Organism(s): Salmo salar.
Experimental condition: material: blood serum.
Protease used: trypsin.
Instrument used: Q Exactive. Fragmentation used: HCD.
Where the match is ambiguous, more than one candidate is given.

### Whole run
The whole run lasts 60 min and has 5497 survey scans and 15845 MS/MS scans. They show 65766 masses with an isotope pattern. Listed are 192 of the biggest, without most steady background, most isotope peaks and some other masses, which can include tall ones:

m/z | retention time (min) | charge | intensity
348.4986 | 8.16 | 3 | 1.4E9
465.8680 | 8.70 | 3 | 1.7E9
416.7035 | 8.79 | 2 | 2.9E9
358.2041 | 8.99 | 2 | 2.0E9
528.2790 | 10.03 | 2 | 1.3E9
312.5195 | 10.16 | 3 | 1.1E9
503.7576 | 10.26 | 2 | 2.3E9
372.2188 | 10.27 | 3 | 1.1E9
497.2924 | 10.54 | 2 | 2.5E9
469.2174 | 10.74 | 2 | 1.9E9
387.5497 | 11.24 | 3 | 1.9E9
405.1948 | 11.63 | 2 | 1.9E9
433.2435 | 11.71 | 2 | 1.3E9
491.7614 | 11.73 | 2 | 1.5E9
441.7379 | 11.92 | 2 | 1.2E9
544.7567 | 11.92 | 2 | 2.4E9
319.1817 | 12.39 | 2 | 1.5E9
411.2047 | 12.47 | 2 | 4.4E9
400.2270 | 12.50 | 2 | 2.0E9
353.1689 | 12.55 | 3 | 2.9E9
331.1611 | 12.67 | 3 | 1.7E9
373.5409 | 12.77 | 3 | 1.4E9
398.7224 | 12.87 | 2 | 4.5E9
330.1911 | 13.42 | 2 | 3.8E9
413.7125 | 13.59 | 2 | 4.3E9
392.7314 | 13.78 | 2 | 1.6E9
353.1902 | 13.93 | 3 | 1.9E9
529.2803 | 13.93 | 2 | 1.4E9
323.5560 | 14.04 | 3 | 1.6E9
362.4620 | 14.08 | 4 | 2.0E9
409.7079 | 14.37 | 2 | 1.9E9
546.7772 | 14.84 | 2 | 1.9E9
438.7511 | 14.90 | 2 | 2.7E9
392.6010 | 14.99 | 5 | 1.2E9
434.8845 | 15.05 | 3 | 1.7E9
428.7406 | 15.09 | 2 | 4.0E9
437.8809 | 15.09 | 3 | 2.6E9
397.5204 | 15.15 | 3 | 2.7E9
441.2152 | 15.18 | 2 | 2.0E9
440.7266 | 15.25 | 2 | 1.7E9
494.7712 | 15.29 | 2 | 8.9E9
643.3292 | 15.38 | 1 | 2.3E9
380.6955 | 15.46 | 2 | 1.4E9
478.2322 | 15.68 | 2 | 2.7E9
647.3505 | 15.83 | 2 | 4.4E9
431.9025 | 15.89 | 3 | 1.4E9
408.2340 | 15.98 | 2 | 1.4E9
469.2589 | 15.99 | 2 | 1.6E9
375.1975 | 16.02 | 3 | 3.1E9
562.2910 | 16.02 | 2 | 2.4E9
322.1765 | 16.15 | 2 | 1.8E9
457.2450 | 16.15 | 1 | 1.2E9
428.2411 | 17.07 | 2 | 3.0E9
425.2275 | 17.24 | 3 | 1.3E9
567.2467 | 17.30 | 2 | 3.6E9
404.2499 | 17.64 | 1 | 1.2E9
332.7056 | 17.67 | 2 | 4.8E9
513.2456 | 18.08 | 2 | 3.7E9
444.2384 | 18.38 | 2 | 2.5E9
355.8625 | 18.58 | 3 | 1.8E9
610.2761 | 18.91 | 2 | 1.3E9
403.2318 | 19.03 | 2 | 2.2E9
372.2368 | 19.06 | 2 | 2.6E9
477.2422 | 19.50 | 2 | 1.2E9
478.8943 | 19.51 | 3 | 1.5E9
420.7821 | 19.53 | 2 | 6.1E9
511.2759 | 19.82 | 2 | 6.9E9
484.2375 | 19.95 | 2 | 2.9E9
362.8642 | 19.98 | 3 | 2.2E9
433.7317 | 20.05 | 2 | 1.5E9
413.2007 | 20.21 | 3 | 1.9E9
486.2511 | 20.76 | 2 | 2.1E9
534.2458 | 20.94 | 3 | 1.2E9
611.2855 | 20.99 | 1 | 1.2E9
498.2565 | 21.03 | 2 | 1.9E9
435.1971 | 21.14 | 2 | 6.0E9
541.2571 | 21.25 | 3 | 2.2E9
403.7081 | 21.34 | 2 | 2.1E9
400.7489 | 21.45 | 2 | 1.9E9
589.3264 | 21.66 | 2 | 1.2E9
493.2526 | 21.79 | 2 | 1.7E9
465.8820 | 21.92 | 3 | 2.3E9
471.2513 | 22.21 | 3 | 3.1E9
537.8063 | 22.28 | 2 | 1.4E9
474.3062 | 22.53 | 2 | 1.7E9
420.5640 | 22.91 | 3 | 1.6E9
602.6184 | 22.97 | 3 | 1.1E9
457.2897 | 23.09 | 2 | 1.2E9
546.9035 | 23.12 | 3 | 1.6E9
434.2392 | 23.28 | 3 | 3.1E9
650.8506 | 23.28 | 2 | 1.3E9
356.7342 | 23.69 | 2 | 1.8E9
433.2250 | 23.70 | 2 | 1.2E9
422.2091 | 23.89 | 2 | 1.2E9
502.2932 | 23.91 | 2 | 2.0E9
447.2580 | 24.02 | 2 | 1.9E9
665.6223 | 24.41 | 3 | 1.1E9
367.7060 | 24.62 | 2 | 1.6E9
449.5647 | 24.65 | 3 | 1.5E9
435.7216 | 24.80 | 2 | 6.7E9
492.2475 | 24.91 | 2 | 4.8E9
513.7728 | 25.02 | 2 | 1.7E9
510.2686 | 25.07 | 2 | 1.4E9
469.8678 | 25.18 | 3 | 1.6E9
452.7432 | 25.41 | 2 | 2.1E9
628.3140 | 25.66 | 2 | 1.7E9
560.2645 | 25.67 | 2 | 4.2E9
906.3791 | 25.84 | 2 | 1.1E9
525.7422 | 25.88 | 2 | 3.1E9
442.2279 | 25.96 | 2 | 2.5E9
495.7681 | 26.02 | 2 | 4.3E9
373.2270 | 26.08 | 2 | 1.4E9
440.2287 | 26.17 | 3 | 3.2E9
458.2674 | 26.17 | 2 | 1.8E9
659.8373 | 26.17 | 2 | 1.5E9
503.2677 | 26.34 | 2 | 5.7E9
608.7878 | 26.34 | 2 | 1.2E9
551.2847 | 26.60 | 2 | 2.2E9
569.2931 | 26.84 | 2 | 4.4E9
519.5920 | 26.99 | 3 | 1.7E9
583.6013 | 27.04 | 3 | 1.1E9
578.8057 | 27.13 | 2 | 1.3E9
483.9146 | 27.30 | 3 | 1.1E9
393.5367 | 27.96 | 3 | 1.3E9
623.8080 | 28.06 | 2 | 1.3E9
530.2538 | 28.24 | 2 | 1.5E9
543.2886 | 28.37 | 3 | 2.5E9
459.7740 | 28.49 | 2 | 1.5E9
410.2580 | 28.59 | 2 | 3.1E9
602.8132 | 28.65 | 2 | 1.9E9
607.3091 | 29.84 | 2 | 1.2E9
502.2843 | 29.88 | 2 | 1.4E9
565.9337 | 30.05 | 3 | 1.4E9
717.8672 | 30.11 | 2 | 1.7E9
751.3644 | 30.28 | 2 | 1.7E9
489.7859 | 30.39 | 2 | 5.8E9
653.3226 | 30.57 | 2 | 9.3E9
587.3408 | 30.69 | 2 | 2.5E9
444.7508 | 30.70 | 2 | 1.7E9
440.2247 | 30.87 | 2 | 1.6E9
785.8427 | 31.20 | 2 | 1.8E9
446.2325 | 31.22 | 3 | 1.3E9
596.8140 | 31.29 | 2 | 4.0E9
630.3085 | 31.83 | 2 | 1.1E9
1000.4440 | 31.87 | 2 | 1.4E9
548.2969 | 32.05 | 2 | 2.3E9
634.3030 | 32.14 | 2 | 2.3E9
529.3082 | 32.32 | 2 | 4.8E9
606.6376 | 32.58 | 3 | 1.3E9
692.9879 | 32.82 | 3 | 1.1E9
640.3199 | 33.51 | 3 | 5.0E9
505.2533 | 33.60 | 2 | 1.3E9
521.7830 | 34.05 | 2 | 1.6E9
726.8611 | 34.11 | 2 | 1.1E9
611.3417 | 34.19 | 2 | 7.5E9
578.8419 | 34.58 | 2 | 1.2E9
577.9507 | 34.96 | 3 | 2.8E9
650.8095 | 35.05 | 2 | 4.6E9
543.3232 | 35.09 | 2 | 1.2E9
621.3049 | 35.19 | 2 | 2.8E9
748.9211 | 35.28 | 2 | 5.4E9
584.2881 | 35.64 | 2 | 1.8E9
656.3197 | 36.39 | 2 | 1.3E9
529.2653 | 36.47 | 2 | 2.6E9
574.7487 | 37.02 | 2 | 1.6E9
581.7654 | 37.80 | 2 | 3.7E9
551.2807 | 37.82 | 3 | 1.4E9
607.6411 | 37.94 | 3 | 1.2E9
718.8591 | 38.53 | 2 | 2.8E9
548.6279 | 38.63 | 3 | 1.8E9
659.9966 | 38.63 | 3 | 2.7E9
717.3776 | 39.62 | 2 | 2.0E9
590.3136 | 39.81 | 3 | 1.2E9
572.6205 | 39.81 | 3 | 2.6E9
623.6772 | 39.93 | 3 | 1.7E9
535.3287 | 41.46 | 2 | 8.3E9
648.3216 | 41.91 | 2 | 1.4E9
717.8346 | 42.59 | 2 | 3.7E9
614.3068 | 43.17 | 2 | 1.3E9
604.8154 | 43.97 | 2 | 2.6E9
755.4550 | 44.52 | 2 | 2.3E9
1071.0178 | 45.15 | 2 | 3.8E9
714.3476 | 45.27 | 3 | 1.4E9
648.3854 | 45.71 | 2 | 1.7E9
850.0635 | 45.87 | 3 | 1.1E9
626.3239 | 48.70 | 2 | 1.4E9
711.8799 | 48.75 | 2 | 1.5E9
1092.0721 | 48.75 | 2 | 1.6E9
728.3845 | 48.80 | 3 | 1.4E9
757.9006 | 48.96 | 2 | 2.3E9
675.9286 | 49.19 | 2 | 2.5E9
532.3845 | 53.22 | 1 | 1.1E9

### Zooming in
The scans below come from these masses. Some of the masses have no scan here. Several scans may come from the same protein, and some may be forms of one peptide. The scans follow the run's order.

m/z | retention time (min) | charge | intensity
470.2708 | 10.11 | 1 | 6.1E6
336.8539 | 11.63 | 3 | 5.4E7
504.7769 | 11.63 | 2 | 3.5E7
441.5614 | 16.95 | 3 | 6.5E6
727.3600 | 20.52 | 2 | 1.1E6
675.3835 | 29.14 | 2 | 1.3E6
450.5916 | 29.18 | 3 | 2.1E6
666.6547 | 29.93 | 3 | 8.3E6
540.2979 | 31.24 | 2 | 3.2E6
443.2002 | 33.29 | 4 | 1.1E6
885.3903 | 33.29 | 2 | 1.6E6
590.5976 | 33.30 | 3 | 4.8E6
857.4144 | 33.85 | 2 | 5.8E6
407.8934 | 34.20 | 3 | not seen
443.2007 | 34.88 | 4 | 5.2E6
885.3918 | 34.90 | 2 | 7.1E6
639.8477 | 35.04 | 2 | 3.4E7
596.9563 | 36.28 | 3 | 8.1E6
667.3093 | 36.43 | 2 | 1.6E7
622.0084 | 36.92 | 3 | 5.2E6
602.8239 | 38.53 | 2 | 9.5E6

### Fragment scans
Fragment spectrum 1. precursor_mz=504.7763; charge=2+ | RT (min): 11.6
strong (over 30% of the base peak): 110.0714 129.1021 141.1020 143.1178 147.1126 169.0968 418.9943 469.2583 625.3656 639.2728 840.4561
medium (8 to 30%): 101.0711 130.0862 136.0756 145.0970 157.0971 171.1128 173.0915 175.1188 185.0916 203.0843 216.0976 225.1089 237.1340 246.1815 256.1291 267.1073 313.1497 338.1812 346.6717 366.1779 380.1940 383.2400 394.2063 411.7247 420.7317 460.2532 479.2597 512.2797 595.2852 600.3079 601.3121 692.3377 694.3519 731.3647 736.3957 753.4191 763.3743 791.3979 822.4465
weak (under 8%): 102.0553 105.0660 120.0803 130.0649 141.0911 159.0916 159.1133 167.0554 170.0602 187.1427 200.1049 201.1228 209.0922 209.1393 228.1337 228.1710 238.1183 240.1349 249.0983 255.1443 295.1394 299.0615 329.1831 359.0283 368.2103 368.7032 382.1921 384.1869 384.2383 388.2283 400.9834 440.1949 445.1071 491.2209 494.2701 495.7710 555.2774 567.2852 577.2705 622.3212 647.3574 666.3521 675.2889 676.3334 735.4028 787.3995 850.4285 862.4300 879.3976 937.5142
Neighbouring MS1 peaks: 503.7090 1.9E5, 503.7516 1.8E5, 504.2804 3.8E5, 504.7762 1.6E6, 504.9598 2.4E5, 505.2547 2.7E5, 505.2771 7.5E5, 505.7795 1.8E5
Possible sequences:
1. APSQLEHVK [high, 99%]
Ion assignments:
* 147.1126 = y1
* 246.1815 = y2
* 383.2400 = y3
* 512.2797 = y4
* 625.3656 = y5
* 753.4191 = y6
* 840.4561 = y7
* 420.7317 = y7++
* 937.5142 = y8
* 469.2583 = y8++
* 169.0968 = b2
* 256.1291 = b3
* 384.1869 = b4
* 763.3743 = b7
* 382.1921 = b7++
* 129.1021 = y1-H2O
* 130.0862 = y1-NH3
* 228.1710 = y2-H2O
* 494.2701 = y4-H2O
* 736.3957 = y6-NH3
* 368.2103 = y6-H2O++
* 368.7032 = y6-NH3++
* 822.4465 = y7-H2O
* 411.7247 = y7-H2O++
* 460.2532 = y8-H2O++
* 238.1183 = b3-H2O
* 366.1779 = b4-H2O
* 479.2597 = b5-H2O
* 141.1020 = a2
* 228.1337 = a3
* 495.7710 = prec-H2O++
* 157.0971 = int(PS-CO)
* 185.0916 = int(PS)
* 209.1393 = int(HV-CO)
* 216.0976 = int(SQ)
* 237.1340 = int(HV)
* 249.0983 = int(EH-H2O)
* 267.1073 = int(EH)
* 295.1394 = int(PSQ-H2O)
* 313.1497 = int(PSQ)
* 329.1831 = int(SQL)
* 380.1940 = int(LEH)
* 555.2774 = int(PSQLE)
* 692.3377 = int(PSQLEH)
* 101.0711 = immonium Q
* 102.0553 = immonium E
* 110.0714 = immonium H

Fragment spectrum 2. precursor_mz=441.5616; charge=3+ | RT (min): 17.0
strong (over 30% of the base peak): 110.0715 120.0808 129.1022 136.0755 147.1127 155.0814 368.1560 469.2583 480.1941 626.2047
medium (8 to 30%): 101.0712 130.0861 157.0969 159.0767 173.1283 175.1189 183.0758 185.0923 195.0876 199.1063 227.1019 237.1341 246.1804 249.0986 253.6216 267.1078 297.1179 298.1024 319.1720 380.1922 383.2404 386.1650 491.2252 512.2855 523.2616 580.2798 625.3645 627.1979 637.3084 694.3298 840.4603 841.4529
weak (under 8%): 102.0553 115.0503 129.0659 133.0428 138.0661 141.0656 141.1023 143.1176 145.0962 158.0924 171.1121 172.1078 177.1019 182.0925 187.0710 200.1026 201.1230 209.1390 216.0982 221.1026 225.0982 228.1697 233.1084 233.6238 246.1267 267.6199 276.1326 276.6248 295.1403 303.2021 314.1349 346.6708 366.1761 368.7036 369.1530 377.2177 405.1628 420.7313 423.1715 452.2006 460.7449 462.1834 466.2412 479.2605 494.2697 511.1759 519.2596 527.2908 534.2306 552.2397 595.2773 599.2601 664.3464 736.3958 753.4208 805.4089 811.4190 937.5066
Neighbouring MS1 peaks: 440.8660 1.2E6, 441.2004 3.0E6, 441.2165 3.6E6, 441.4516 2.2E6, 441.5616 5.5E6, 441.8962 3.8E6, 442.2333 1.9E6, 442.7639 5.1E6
Relative to scan 1, the neutral mass is about 314.12 Da heavier. The peaks in common include that scan's y3, y4, y5, y6, y7, y7++, y8 and y8++.
Possible sequences:
1. QADAPSQLEHVK [high, 99%]
Ion assignments:
* 147.1127 = y1
* 246.1804 = y2
* 383.2404 = y3
* 512.2855 = y4
* 625.3645 = y5
* 753.4208 = y6
* 377.2177 = y6++
* 840.4603 = y7
* 420.7313 = y7++
* 937.5066 = y8
* 469.2583 = y8++
* 200.1026 = b2
* 386.1650 = b4
* 129.1022 = y1-H2O
* 130.0861 = y1-NH3
* 228.1697 = y2-H2O
* 494.2697 = y4-H2O
* 736.3958 = y6-NH3
* 368.7036 = y6-NH3++
* 460.7449 = y8-NH3++
* 182.0925 = b2-H2O
* 183.0758 = b2-NH3
* 297.1179 = b3-H2O
* 298.1024 = b3-NH3
* 368.1560 = b4-H2O
* 552.2397 = b6-H2O
* 101.0712 = a1
* 172.1078 = a2
* 366.1761 = int(EHV)
* 380.1922 = int(LEH)
* 479.2605 = int(LEHV)
* 102.0553 = immonium E
* 110.0715 = immonium H
Looks chimeric with: HGGGGGGFGGGGFGSR (3+), giving y1 175.1189, b2 195.0876, y3 319.1720, b6 423.1715, y4 466.2412, b7 480.1941, y5 523.2616, y6 580.2798, y7 637.3084, y8 694.3298

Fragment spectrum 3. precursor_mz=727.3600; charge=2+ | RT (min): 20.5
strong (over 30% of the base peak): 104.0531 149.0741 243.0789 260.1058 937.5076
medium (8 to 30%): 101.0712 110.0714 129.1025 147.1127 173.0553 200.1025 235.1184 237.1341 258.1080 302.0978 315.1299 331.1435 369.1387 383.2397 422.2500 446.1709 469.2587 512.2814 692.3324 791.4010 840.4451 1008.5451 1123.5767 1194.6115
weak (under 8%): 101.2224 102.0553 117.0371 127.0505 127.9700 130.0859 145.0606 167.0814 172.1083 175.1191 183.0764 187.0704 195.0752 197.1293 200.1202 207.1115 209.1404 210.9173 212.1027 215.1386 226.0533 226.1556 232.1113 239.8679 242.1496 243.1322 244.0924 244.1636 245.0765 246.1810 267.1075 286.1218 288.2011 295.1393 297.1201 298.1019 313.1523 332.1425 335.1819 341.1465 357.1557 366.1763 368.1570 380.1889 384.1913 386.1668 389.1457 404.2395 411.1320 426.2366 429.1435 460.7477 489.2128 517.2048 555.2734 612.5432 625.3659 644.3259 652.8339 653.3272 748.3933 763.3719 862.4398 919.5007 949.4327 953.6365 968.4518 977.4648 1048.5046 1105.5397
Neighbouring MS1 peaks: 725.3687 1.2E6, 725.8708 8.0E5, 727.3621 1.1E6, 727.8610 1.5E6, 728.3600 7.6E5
Against scan 2, the neutral mass is about 131.04 Da heavier. Recurring here: that scan's y1, y2, y3, y4, y5, y8 and y8++. Moved by the same mass: that scan's b2 to 331.1435 (b3 here), b4 to 517.2048 (b5 here).
Possible sequences:
1. MQADAPSQLEHVK [high, 99%]
Ion assignments:
* 147.1127 = y1
* 246.1810 = y2
* 383.2397 = y3
* 512.2814 = y4
* 625.3659 = y5
* 937.5076 = y8
* 469.2587 = y8++
* 1008.5451 = y9
* 1123.5767 = y10
* 1194.6115 = y11
* 260.1058 = b2
* 331.1435 = b3
* 446.1709 = b4
* 517.2048 = b5
* 129.1025 = y1-H2O
* 130.0859 = y1-NH3
* 919.5007 = y8-H2O
* 460.7477 = y8-NH3++
* 652.8339 = y12-H2O++
* 653.3272 = y12-NH3++
* 243.0789 = b2-NH3
* 429.1435 = b4-NH3
* 232.1113 = a2
* 489.2128 = a5
* 172.1083 = int(QA-CO)
* 187.0704 = int(AD)
* 200.1025 = int(QA)
* 209.1404 = int(HV-CO)
* 215.1386 = int(LE-CO)
* 237.1341 = int(HV)
* 242.1496 = int(QL)
* 243.1322 = int(LE)
* 258.1080 = int(ADA)
* 267.1075 = int(EH)
* 295.1393 = int(PSQ-H2O)
* 313.1523 = int(PSQ)
* 315.1299 = int(QAD)
* 366.1763 = int(EHV)
* 386.1668 = int(QADA)
* 426.2366 = int(PSQL)
* 555.2734 = int(PSQLE)
* 692.3324 = int(PSQLEH)
* 101.0712 = immonium Q
* 102.0553 = immonium E
* 104.0531 = immonium M
* 110.0714 = immonium H

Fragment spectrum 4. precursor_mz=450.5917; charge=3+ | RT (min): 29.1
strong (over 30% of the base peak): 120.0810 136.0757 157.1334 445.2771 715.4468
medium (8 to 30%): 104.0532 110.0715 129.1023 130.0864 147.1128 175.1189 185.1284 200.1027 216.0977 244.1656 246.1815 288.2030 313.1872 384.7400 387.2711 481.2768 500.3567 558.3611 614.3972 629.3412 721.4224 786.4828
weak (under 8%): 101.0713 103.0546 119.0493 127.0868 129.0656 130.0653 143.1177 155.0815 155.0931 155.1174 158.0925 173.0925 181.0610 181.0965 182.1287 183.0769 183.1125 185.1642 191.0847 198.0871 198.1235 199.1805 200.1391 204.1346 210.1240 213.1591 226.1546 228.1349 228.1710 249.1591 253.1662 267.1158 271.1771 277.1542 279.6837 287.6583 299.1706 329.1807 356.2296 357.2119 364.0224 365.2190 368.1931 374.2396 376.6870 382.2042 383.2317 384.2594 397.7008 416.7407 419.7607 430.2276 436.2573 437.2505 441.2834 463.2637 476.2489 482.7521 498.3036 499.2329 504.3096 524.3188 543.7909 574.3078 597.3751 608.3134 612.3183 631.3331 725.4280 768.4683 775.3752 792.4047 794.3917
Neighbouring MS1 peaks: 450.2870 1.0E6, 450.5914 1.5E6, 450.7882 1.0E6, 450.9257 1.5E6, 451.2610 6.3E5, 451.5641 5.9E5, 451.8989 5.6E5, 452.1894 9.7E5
Possible sequences:
1. KAALNMYIAQVK [high, 99%]
Ion assignments:
* 147.1128 = y1
* 246.1815 = y2
* 374.2396 = y3
* 445.2771 = y4
* 558.3611 = y5
* 279.6837 = y5++
* 721.4224 = y6
* 200.1391 = b2
* 271.1771 = b3
* 384.2594 = b4
* 498.3036 = b5
* 629.3412 = b6
* 792.4047 = b7
* 129.1023 = y1-H2O
* 130.0864 = y1-NH3
* 228.1710 = y2-H2O
* 356.2296 = y3-H2O
* 357.2119 = y3-NH3
* 182.1287 = b2-H2O
* 183.1125 = b2-NH3
* 253.1662 = b3-H2O
* 127.0868 = b3-H2O++
* 481.2768 = b5-NH3
* 612.3183 = b6-NH3
* 775.3752 = b7-NH3
* 543.7909 = b10-H2O++
* 299.1706 = int(ALN)
* 313.1872 = int(IAQ)
* 476.2489 = int(YIAQ)
* 101.0713 = immonium Q
* 104.0532 = immonium M
* 136.0757 = immonium Y

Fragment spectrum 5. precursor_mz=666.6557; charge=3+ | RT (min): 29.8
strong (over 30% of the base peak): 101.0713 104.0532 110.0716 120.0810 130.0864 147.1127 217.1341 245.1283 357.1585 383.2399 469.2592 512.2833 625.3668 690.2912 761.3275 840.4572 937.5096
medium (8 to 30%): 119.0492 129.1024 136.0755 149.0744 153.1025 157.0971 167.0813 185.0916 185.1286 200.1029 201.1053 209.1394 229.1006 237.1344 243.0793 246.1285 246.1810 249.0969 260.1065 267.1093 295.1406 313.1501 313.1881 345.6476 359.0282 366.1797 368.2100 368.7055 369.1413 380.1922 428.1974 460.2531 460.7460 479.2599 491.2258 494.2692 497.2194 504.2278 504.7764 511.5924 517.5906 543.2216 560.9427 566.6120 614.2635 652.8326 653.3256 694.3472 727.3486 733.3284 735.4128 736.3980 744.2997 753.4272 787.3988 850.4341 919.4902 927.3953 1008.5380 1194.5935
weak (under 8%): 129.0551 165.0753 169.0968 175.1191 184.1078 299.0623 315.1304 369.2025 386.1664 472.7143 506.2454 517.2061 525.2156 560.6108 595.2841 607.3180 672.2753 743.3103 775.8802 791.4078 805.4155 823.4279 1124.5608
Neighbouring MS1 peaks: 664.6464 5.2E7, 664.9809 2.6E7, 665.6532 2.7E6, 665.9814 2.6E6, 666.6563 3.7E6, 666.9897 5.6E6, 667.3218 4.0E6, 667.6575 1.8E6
Against scan 3, the neutral mass is about 544.24 Da heavier. The peaks in common include scan 3's y1, y2, y3, y4, y5, y8, y8++ and y9.
Possible sequences:
1. TQAFPMQADAPSQLEHVK [fairly high, 90%]
Ion assignments:
* 147.1127 = y1
* 246.1810 = y2
* 383.2399 = y3
* 512.2833 = y4
* 625.3668 = y5
* 313.1881 = y5++
* 753.4272 = y6
* 840.4572 = y7
* 937.5096 = y8
* 469.2592 = y8++
* 1008.5380 = y9
* 504.7764 = y9++
* 775.8802 = y14++
* 566.6120 = y15+++
* 129.1024 = y1-H2O
* 130.0864 = y1-NH3
* 494.2692 = y4-H2O
* 735.4128 = y6-H2O
* 736.3980 = y6-NH3
* 368.2100 = y6-H2O++
* 368.7055 = y6-NH3++
* 823.4279 = y7-NH3
* 919.4902 = y8-H2O
* 460.2531 = y8-H2O++
* 460.7460 = y8-NH3++
* 652.8326 = y12-H2O++
* 653.3256 = y12-NH3++
* 157.0971 = int(PS-CO)
* 167.0813 = int(PS-H2O)
* 169.0968 = int(AP)
* 185.0916 = int(PS)
* 200.1029 = int(QA)
* 201.1053 = int(PM-CO)
* 209.1394 = int(HV-CO)
* 217.1341 = int(FP-CO)
* 229.1006 = int(PM)
* 237.1344 = int(HV)
* 245.1283 = int(FP)
* 249.0969 = int(EH-H2O)
* 260.1065 = int(MQ)
* 267.1093 = int(EH)
* 295.1406 = int(PSQ-H2O)
* 313.1501 = int(PSQ)
* 315.1304 = int(QAD)
* 357.1585 = int(PMQ)
* 366.1797 = int(EHV)
* 380.1922 = int(LEH)
* 386.1664 = int(QADA)
* 428.1974 = int(PMQA)
* 479.2599 = int(LEHV)
* 504.2278 = int(FPMQ)
* 543.2216 = int(PMQAD)
* 614.2635 = int(PMQADA)
* 101.0713 = immonium Q
* 104.0532 = immonium M
* 110.0716 = immonium H
* 120.0810 = immonium F

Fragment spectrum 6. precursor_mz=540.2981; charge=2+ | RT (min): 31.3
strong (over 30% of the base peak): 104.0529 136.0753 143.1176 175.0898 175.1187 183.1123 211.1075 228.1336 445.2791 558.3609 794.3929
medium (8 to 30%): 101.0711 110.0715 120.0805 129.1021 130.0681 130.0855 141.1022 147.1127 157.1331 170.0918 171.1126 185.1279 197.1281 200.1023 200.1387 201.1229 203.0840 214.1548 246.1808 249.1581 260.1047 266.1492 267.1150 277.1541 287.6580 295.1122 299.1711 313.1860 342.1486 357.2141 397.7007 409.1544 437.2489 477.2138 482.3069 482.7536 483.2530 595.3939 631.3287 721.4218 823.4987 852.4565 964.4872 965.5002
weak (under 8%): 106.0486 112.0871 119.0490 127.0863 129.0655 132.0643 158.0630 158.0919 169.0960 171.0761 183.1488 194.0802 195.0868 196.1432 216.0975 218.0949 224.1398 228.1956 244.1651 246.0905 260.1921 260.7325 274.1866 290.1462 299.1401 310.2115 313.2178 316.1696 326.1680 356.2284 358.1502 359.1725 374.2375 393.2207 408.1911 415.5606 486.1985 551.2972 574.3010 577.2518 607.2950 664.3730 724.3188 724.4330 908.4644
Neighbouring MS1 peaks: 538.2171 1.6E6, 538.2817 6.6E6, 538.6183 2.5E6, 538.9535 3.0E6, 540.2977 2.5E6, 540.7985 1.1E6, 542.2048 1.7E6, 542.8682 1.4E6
Compared with scan 4, this peptide measures about 270.17 Da lighter. Recurring here: scan 4's y1, y2, y3, y4, y5 and y6. Shifted by that mass: that scan's b5 to 228.1336 (b2 here), b6 to 359.1725 (b3 here).
Possible sequences:
1. LNMYIAQVK [high, 99%]
Ion assignments:
* 147.1127 = y1
* 246.1808 = y2
* 374.2375 = y3
* 445.2791 = y4
* 558.3609 = y5
* 721.4218 = y6
* 852.4565 = y7
* 228.1336 = b2
* 359.1725 = b3
* 129.1021 = y1-H2O
* 130.0855 = y1-NH3
* 356.2284 = y3-H2O
* 357.2141 = y3-NH3
* 211.1075 = b2-NH3
* 342.1486 = b3-NH3
* 200.1387 = a2
* 299.1711 = int(AQV)
* 313.1860 = int(IAQ)
* 408.1911 = int(MYI)
* 409.1544 = int(NMY)
* 101.0711 = immonium Q
* 104.0529 = immonium M
* 136.0753 = immonium Y

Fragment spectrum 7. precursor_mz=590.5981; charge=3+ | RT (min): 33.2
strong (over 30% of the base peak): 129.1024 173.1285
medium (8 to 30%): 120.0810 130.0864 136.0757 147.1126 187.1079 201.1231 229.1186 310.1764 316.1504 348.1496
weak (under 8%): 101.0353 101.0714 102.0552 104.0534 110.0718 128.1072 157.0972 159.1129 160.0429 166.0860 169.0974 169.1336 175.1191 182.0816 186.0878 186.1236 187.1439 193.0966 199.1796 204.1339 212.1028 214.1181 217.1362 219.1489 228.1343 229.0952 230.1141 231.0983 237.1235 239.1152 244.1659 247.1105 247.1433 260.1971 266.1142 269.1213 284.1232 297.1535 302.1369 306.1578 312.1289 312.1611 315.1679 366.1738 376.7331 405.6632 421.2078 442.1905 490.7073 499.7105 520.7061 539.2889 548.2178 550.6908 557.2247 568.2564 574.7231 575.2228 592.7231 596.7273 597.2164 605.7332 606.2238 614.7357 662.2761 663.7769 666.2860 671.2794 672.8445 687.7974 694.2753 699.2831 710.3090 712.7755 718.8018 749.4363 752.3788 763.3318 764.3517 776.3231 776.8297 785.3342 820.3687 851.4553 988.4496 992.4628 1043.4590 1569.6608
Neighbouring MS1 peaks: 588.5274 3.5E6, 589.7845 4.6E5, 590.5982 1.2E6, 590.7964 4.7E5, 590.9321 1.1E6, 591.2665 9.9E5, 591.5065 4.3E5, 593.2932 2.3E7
Possible sequences:
1. SIDLLDDTEYKEYK with a calcium ion in place of two protons (+37.947 Da); the site is not settled [fairly high, 90%]
Ion assignments:
* 147.1126 = y1
* 310.1764 = y2
* 499.7105 = y7++
* 557.2247 = y8++
* 614.7357 = y9++
* 671.2794 = y10++
* 1569.6608 = y12
* 785.3342 = y12++
* 201.1231 = b2
* 316.1504 = b3
* 666.2860 = b11++
* 129.1024 = y1-H2O
* 130.0864 = y1-NH3
* 421.2078 = y3-H2O
* 490.7073 = y7-H2O++
* 548.2178 = y8-H2O++
* 605.7332 = y9-H2O++
* 606.2238 = y9-NH3++
* 662.2761 = y10-H2O++
* 776.3231 = y12-H2O++
* 173.1285 = a2
* 229.1186 = int(ID)
* 102.0552 = immonium E
* 136.0757 = immonium Y
* 776.8297 = y12-H2O++ isotope

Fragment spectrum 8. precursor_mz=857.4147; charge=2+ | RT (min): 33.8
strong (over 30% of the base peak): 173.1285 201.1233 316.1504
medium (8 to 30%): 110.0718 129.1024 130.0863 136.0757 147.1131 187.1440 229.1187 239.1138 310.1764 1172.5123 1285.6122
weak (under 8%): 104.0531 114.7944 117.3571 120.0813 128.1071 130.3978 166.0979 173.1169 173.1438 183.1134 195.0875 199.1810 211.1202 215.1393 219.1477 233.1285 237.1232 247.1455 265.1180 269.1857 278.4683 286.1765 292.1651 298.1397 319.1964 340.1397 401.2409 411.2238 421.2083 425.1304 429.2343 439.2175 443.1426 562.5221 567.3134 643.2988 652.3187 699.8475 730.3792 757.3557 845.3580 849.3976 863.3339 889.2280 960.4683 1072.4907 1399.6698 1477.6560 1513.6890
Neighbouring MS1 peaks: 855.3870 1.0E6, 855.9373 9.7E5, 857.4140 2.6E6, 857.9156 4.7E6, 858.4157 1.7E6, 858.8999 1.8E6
Possible sequences:
1. SIDLLD[Dehydrated]DTEYKEYK [low, 50%]
2. SIDLLDD[Dehydrated]TEYKEYK [low, 40%]
Ion assignments (first sequence):
* 147.1131 = y1
* 310.1764 = y2
* 439.2175 = y3
* 567.3134 = y4
* 730.3792 = y5
* 960.4683 = y7
* 1172.5123 = y9
* 643.2988 = y10++
* 699.8475 = y11++
* 757.3557 = y12++
* 201.1233 = b2
* 316.1504 = b3
* 429.2343 = b4
* 129.1024 = y1-H2O
* 130.0863 = y1-NH3
* 292.1651 = y2-H2O
* 421.2083 = y3-H2O
* 183.1134 = b2-H2O
* 298.1397 = b3-H2O
* 411.2238 = b4-H2O
* 173.1285 = a2
* 401.2409 = a4
* 229.1187 = int(ID)
* 443.1426 = int(D[Dehydrated]DTE)
* 136.0757 = immonium Y

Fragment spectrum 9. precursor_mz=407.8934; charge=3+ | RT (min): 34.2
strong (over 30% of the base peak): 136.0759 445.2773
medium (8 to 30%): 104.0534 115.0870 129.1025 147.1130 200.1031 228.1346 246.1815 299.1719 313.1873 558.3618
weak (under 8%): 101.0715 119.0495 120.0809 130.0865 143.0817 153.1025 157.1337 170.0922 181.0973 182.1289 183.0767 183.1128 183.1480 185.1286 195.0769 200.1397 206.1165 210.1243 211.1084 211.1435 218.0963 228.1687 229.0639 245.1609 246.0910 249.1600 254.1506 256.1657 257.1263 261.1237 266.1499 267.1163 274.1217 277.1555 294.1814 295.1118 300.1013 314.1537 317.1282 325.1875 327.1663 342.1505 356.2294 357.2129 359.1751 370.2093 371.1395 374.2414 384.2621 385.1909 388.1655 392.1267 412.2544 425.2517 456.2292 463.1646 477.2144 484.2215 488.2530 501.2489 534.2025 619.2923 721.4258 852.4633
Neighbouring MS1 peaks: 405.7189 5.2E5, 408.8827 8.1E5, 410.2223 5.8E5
Compared with scan 4, the neutral mass is about 128.09 Da lighter. Shared peaks include that scan's y1, y2, y3, y4, y5 and y6. Shifted by that mass: that scan's b3 to 143.0817 (b2 here), b4 to 256.1657 (b3 here), b5 to 370.2093 (b4 here), b6 to 501.2489 (b5 here).
Possible sequences:
1. AALNMYIAQVK [high, 99%]
Ion assignments:
* 147.1130 = y1
* 246.1815 = y2
* 374.2414 = y3
* 445.2773 = y4
* 558.3618 = y5
* 721.4258 = y6
* 852.4633 = y7
* 143.0817 = b2
* 256.1657 = b3
* 370.2093 = b4
* 501.2489 = b5
* 129.1025 = y1-H2O
* 130.0865 = y1-NH3
* 356.2294 = y3-H2O
* 357.2129 = y3-NH3
* 484.2215 = b5-NH3
* 115.0870 = a2
* 228.1687 = a3
* 157.1337 = int(AL-CO)
* 185.1286 = int(AL)
* 200.1031 = int(AQ)
* 200.1397 = int(LN-CO)
* 218.0963 = int(NM-CO)
* 228.1346 = int(LN)
* 246.0910 = int(NM)
* 249.1600 = int(YI-CO)
* 267.1163 = int(MY-CO)
* 277.1555 = int(YI)
* 295.1118 = int(MY)
* 299.1719 = int(ALN)
* 313.1873 = int(IAQ)
* 359.1751 = int(LNM)
* 412.2544 = int(IAQV)
* 101.0715 = immonium Q
* 104.0534 = immonium M
* 136.0759 = immonium Y

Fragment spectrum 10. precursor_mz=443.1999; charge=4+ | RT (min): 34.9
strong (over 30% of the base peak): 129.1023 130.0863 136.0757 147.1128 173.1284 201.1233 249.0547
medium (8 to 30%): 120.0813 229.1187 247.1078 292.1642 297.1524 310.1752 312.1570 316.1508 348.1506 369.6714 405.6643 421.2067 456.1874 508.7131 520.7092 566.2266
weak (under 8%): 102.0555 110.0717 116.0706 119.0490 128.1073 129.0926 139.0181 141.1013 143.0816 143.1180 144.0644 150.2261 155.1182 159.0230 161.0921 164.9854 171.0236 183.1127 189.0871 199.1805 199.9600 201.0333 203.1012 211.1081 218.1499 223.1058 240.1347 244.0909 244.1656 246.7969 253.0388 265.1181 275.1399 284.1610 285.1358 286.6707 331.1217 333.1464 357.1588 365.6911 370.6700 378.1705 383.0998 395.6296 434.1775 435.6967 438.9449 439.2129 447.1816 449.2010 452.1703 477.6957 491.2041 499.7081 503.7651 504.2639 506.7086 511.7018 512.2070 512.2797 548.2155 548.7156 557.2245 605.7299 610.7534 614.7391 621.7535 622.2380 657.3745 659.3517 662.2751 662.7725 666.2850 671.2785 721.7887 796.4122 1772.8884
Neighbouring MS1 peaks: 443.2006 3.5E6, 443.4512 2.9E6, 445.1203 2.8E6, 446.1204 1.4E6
Same neutral mass as scan 7, at another charge, but 2 min later. A modification may sit on another residue here, which would move the fragments between the two sites. The peaks in common include scan 7's b2, b3, b11++, y1, y2, y8++, y9++ and y10++.
Possible sequences:
1. SIDLLDDTEYKEYK with a calcium ion in place of two protons (+37.947 Da) (unlocalised) [fairly high, 90%]
Ion assignments:
* 147.1128 = y1
* 310.1752 = y2
* 439.2129 = y3
* 284.1610 = y4++
* 365.6911 = y5++
* 557.2245 = y8++
* 614.7391 = y9++
* 671.2785 = y10++
* 201.1233 = b2
* 316.1508 = b3
* 666.2850 = b11++
* 129.1023 = y1-H2O
* 130.0863 = y1-NH3
* 292.1642 = y2-H2O
* 421.2067 = y3-H2O
* 211.1081 = y3-H2O++
* 548.2155 = y8-H2O++
* 548.7156 = y8-NH3++
* 605.7299 = y9-H2O++
* 662.2751 = y10-H2O++
* 662.7725 = y10-NH3++
* 183.1127 = b2-H2O
* 173.1284 = a2
* 438.9449 = prec-NH3++++
* 229.1187 = int(ID)
* 102.0555 = immonium E
* 136.0757 = immonium Y

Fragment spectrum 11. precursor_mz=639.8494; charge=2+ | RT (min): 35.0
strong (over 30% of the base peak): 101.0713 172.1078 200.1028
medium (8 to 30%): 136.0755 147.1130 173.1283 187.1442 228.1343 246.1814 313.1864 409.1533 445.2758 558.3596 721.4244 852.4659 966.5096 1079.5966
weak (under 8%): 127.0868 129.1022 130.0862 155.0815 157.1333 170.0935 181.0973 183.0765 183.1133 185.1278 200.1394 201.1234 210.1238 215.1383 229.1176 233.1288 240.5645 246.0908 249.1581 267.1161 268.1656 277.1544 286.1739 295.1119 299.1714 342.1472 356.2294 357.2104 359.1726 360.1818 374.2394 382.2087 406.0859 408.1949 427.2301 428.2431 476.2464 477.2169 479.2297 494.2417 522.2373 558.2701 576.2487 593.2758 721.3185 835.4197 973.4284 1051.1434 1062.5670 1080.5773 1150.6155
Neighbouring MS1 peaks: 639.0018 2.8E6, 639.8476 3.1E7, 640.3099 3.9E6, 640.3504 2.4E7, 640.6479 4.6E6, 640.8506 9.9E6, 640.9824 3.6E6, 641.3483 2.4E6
Against scan 9, the neutral mass is about 57.03 Da heavier. Recurring here: that scan's y1, y2, y3, y4, y5, y6 and y7. Moved by the same mass: that scan's b2 to 200.1028, b3 to 313.1864, b4 to 427.2301, b5 to 558.2701.
Possible sequences:
1. [Carbamidomethyl]-AALNMYIAQVK [medium, 75%]
2. another sequence or form [very low, 25%]
Ion assignments:
* 147.1130 = y1
* 246.1814 = y2
* 374.2394 = y3
* 445.2758 = y4
* 558.3596 = y5
* 721.4244 = y6
* 852.4659 = y7
* 966.5096 = y8
* 1079.5966 = y9
* 200.1028 = b2
* 313.1864 = b3
* 427.2301 = b4
* 558.2701 = b5
* 129.1022 = y1-H2O
* 130.0862 = y1-NH3
* 356.2294 = y3-H2O
* 357.2104 = y3-NH3
* 1062.5670 = y9-NH3
* 101.0713 = a1
* 172.1078 = a2
* 157.1333 = int(AL-CO)
* 185.1278 = int(AL)
* 200.1394 = int(LN-CO)
* 228.1343 = int(LN)
* 246.0908 = int(NM)
* 249.1581 = int(YI-CO)
* 267.1161 = int(MY-CO)
* 277.1544 = int(YI)
* 295.1119 = int(MY)
* 299.1714 = int(ALN)
* 359.1726 = int(LNM)
* 408.1949 = int(MYI)
* 409.1533 = int(NMY)
* 476.2464 = int(YIAQ)
* 479.2297 = int(MYIA)
* 522.2373 = int(LNMY)
* 136.0755 = immonium Y

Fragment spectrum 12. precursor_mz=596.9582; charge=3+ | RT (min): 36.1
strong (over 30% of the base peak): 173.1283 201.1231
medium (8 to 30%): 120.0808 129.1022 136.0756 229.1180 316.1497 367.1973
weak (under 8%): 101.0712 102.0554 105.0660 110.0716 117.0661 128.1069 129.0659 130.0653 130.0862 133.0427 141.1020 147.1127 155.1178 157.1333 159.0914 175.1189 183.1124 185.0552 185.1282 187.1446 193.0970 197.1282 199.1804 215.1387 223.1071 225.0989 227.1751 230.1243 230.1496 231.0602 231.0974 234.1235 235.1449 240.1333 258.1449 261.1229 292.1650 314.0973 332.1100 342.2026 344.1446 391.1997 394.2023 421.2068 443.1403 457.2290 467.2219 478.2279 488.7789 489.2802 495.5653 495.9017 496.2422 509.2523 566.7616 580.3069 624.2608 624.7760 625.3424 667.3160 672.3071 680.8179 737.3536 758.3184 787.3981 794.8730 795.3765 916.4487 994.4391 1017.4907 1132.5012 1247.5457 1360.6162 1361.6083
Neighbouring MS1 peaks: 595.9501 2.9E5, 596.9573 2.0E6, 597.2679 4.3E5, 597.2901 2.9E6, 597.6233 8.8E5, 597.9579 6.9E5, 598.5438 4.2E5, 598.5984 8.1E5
Possible sequences:
1. SIDLLDDTEYKE[Carbamidomethyl]YK [low, 40%]
2. SIDLLDDTEYK[Carbamidomethyl]EYK [very low, 30%]
3. another sequence or form [very low, 30%]
Ion assignments (first sequence):
* 147.1127 = y1
* 496.2422 = y3
* 787.3981 = y5
* 394.2023 = y5++
* 916.4487 = y6
* 1017.4907 = y7
* 509.2523 = y7++
* 566.7616 = y8++
* 1247.5457 = y9
* 1360.6162 = y10
* 680.8179 = y10++
* 737.3536 = y11++
* 794.8730 = y12++
* 201.1231 = b2
* 316.1497 = b3
* 129.1022 = y1-H2O
* 130.0862 = y1-NH3
* 292.1650 = y2-H2O
* 478.2279 = y3-H2O
* 672.3071 = y10-NH3++
* 183.1124 = b2-H2O
* 173.1283 = a2
* 199.1804 = int(LL-CO)
* 227.1751 = int(LL)
* 229.1180 = int(ID)
* 231.0602 = int(DD)
* 231.0974 = int(TE)
* 314.0973 = int(DDT-H2O)
* 332.1100 = int(DDT)
* 342.2026 = int(IDL)
* 344.1446 = int(LDD)
* 421.2068 = int(EYK)
* 457.2290 = int(DLLD)
* 102.0554 = immonium E
* 136.0756 = immonium Y
* 795.3765 = y12++ isotope
* 1361.6083 = y10 isotope

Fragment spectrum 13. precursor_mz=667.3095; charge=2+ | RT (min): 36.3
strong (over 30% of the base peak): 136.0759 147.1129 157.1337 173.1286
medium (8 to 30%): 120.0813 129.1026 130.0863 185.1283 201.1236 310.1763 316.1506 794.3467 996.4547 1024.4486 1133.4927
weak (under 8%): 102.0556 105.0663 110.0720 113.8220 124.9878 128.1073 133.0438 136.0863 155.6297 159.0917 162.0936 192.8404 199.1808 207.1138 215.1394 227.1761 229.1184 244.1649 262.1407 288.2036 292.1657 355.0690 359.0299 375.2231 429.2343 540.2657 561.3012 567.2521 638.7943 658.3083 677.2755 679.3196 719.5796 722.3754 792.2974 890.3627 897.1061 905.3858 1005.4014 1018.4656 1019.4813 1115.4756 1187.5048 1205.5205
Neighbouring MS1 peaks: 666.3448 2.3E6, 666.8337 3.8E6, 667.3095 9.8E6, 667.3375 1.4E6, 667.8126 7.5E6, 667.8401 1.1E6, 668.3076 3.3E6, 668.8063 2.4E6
Relative to scan 10, this peptide measures about 436.17 Da lighter. Recurring here: scan 10's b2, b3, y1 and y2.
Possible sequences:
1. SIDLLDDTEYK plus a sodium ion in place of a proton (+21.982 Da), site not determined [fairly high, 90%]
Ion assignments:
* 147.1129 = y1
* 310.1763 = y2
* 540.2657 = y4
* 677.2755 = y5
* 792.2974 = y6
* 905.3858 = y7
* 1018.4656 = y8
* 1133.4927 = y9
* 567.2521 = y9++
* 201.1236 = b2
* 316.1506 = b3
* 429.2343 = b4
* 794.3467 = b7
* 1024.4486 = b9
* 1187.5048 = b10
* 129.1026 = y1-H2O
* 130.0863 = y1-NH3
* 292.1657 = y2-H2O
* 173.1286 = a2
* 996.4547 = a9
* 658.3083 = prec-H2O++
* 199.1808 = int(LL-CO)
* 227.1761 = int(LL)
* 229.1184 = int(ID)
* 102.0556 = immonium E
* 136.0759 = immonium Y

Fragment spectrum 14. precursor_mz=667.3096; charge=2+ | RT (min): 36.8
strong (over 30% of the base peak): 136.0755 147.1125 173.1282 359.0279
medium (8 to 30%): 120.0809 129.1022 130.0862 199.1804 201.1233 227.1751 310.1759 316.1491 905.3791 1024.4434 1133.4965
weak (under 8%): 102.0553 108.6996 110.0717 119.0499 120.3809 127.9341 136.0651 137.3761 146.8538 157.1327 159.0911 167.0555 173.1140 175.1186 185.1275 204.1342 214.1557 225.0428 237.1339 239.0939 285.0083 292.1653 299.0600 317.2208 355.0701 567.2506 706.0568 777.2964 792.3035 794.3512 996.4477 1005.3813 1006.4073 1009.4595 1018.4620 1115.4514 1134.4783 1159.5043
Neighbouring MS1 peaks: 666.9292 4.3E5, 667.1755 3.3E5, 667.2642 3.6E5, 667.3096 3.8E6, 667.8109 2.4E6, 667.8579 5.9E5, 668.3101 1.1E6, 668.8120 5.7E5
Same precursor as scan 13. A modification may sit on another residue here, which would move the fragments between the two sites. Recurring here: that scan's b9, y1, y2, y6, y7, y8, y9 and y9++.
Possible sequences:
1. SIDLLDDTEYK with a sodium ion in place of a proton (+21.982 Da) (unlocalised) [fairly high, 90%]
Ion assignments:
* 147.1125 = y1
* 310.1759 = y2
* 792.3035 = y6
* 905.3791 = y7
* 1018.4620 = y8
* 1133.4965 = y9
* 567.2506 = y9++
* 201.1233 = b2
* 316.1491 = b3
* 794.3512 = b7
* 1024.4434 = b9
* 129.1022 = y1-H2O
* 130.0862 = y1-NH3
* 292.1653 = y2-H2O
* 173.1282 = a2
* 996.4477 = a9
* 199.1804 = int(LL-CO)
* 227.1751 = int(LL)
* 102.0553 = immonium E
* 136.0755 = immonium Y

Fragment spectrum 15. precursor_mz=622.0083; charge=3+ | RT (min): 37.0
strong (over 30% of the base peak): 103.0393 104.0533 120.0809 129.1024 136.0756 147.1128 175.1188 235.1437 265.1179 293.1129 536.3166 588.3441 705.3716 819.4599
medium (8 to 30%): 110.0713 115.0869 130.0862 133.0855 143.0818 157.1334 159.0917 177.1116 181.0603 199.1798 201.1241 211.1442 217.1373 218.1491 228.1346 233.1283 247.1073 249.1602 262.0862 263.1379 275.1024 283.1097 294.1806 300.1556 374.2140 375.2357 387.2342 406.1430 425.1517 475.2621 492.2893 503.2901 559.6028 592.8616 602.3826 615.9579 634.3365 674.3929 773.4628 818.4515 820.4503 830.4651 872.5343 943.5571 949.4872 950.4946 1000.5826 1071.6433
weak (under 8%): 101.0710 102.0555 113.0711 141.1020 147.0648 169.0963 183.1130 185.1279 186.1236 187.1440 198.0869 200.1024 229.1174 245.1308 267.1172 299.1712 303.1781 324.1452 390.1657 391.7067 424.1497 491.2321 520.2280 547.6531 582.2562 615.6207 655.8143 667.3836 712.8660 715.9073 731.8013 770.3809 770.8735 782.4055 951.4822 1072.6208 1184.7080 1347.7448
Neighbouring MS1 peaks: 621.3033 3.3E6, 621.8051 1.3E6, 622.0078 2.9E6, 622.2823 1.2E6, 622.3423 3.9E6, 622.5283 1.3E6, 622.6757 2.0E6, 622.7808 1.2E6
Possible sequences:
1. AALNM[Oxidation]YIAQVK[Carbamidomethyl]LTAQR [fairly high, 90%]
Ion assignments:
* 175.1188 = y1
* 303.1781 = y2
* 374.2140 = y3
* 475.2621 = y4
* 588.3441 = y5
* 773.4628 = y6
* 387.2342 = y6++
* 872.5343 = y7
* 1000.5826 = y8
* 536.3166 = y9++
* 1184.7080 = y10
* 592.8616 = y10++
* 674.3929 = y11++
* 143.0818 = b2
* 492.2893 = y8-NH3++
* 115.0869 = a2
* 299.1712 = int(ALN)
* 425.1517 = int(NM[Oxidation]Y)
* 101.0710 = immonium Q
* 104.0533 = immonium M
* 136.0756 = immonium Y

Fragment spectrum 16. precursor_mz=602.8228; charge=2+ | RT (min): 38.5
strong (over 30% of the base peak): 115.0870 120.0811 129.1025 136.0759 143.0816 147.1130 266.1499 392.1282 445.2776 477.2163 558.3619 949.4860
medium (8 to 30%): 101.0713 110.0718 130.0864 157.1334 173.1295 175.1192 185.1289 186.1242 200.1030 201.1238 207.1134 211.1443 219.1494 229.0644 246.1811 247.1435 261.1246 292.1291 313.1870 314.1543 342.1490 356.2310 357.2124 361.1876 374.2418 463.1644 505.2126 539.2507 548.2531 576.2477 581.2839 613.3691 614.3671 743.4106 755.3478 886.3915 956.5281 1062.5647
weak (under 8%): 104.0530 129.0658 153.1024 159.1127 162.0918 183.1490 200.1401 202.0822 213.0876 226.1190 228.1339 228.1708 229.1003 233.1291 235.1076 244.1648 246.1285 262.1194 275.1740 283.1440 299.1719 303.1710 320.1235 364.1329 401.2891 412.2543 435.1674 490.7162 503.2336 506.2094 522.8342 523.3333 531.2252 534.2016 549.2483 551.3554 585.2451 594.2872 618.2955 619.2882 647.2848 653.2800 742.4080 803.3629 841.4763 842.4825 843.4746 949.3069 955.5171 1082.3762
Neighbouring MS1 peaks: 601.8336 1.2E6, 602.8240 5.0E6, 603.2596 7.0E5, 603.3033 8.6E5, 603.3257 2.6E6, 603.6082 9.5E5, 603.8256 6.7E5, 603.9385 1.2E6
Relative to scan 9, the neutral mass is about 17.03 Da lighter. Shared peaks include that scan's b2, y1, y2, y3, y4 and y5.
Possible sequences:
1. AALN[Ammonia-loss]MYIAQVK [medium, 70%]
2. another sequence or form [very low, 30%]
Ion assignments:
* 147.1130 = y1
* 246.1811 = y2
* 374.2418 = y3
* 445.2776 = y4
* 558.3619 = y5
* 949.4860 = y8
* 1062.5647 = y9
* 143.0816 = b2
* 647.2848 = b6
* 129.1025 = y1-H2O
* 130.0864 = y1-NH3
* 356.2310 = y3-H2O
* 357.2124 = y3-NH3
* 115.0870 = a2
* 228.1708 = a3
* 619.2882 = a6
* 299.1719 = int(AQV)
* 313.1870 = int(IAQ)
* 342.1490 = int(LN[Ammonia-loss]M)
* 392.1282 = int(N[Ammonia-loss]MY)
* 412.2543 = int(IAQV)
* 505.2126 = int(LN[Ammonia-loss]MY)
* 101.0713 = immonium Q
* 104.0530 = immonium M
* 136.0759 = immonium Y

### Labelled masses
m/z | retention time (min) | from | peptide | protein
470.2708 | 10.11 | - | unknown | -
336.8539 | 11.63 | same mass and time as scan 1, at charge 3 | APSQLEHVK | Apolipoprotein A-I isoform X1 (A0A1S3NQ06)
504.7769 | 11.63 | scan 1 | APSQLEHVK | Apolipoprotein A-I isoform X1 (A0A1S3NQ06)
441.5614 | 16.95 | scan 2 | QADAPSQLEHVK | Apolipoprotein A-I isoform X1 (A0A1S3NQ06)
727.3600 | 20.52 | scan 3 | MQADAPSQLEHVK | Apolipoprotein A-I isoform X1 (A0A1S3NQ06)
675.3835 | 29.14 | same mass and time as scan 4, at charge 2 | KAALNMYIAQVK | Apolipoprotein A-I isoform X1 (A0A1S3NQ06)
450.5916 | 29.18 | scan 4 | KAALNMYIAQVK | Apolipoprotein A-I isoform X1 (A0A1S3NQ06)
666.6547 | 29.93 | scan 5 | TQAFPMQADAPSQLEHVK | Apolipoprotein A-I isoform X1 (A0A1S3NQ06)
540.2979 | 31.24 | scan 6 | LNMYIAQVK | Apolipoprotein A-I isoform X1 (A0A1S3NQ06)
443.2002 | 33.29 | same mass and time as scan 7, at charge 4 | SIDLLDDTEYKEYK and a calcium ion in place of two protons (+37.947 Da), position not fixed by the fragments | Apolipoprotein A-I isoform X1 (A0A1S3NQ06)
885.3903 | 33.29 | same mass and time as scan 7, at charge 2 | SIDLLDDTEYKEYK plus a calcium ion in place of two protons (+37.947 Da), site not determined | Apolipoprotein A-I isoform X1 (A0A1S3NQ06)
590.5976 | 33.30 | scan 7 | SIDLLDDTEYKEYK and a calcium ion in place of two protons (+37.947 Da), position not fixed by the fragments | Apolipoprotein A-I isoform X1 (A0A1S3NQ06)
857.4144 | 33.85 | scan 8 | SIDLLD[Dehydrated]DTEYKEYK (site uncertain) | Apolipoprotein A-I isoform X1 (A0A1S3NQ06)
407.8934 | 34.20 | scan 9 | AALNMYIAQVK | Apolipoprotein A-I isoform X1 (A0A1S3NQ06)
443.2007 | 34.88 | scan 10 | SIDLLDDTEYKEYK plus a calcium ion in place of two protons (+37.947 Da), site not determined | Apolipoprotein A-I isoform X1 (A0A1S3NQ06)
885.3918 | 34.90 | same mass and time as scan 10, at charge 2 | SIDLLDDTEYKEYK + a calcium ion in place of two protons (+37.947 Da) (site open) | Apolipoprotein A-I isoform X1 (A0A1S3NQ06)
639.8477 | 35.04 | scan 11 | [Carbamidomethyl]-AALNMYIAQVK (uncertain) | Apolipoprotein A-I isoform X1 (A0A1S3NQ06), if the peptide is right
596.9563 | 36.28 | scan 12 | SIDLLDDTEYKE[Carbamidomethyl]YK (only a guess) | Apolipoprotein A-I isoform X1 (A0A1S3NQ06), if the peptide is right
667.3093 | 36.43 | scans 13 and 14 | SIDLLDDTEYK and a sodium ion in place of a proton (+21.982 Da), position not fixed by the fragments | Apolipoprotein A-I isoform X1 (A0A1S3NQ06)
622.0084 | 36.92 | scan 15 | AALNM[Oxidation]YIAQVK[Carbamidomethyl]LTAQR | Apolipoprotein A-I isoform X1 (A0A1S3NQ06)
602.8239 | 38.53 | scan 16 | AALN[Ammonia-loss]MYIAQVK (uncertain) | Apolipoprotein A-I isoform X1 (A0A1S3NQ06), if the peptide is right

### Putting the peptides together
- Scans 1, 2, 3, 4, 5, 6, 7, 8, 9, 10, 13, 14 and 15: 10 peptides of Apolipoprotein A-I isoform X1 (LOC100136573, A0A1S3NQ06). These scans cover residues 16-63 of its 262 residues. Scans 11, 12 and 16 may belong here too.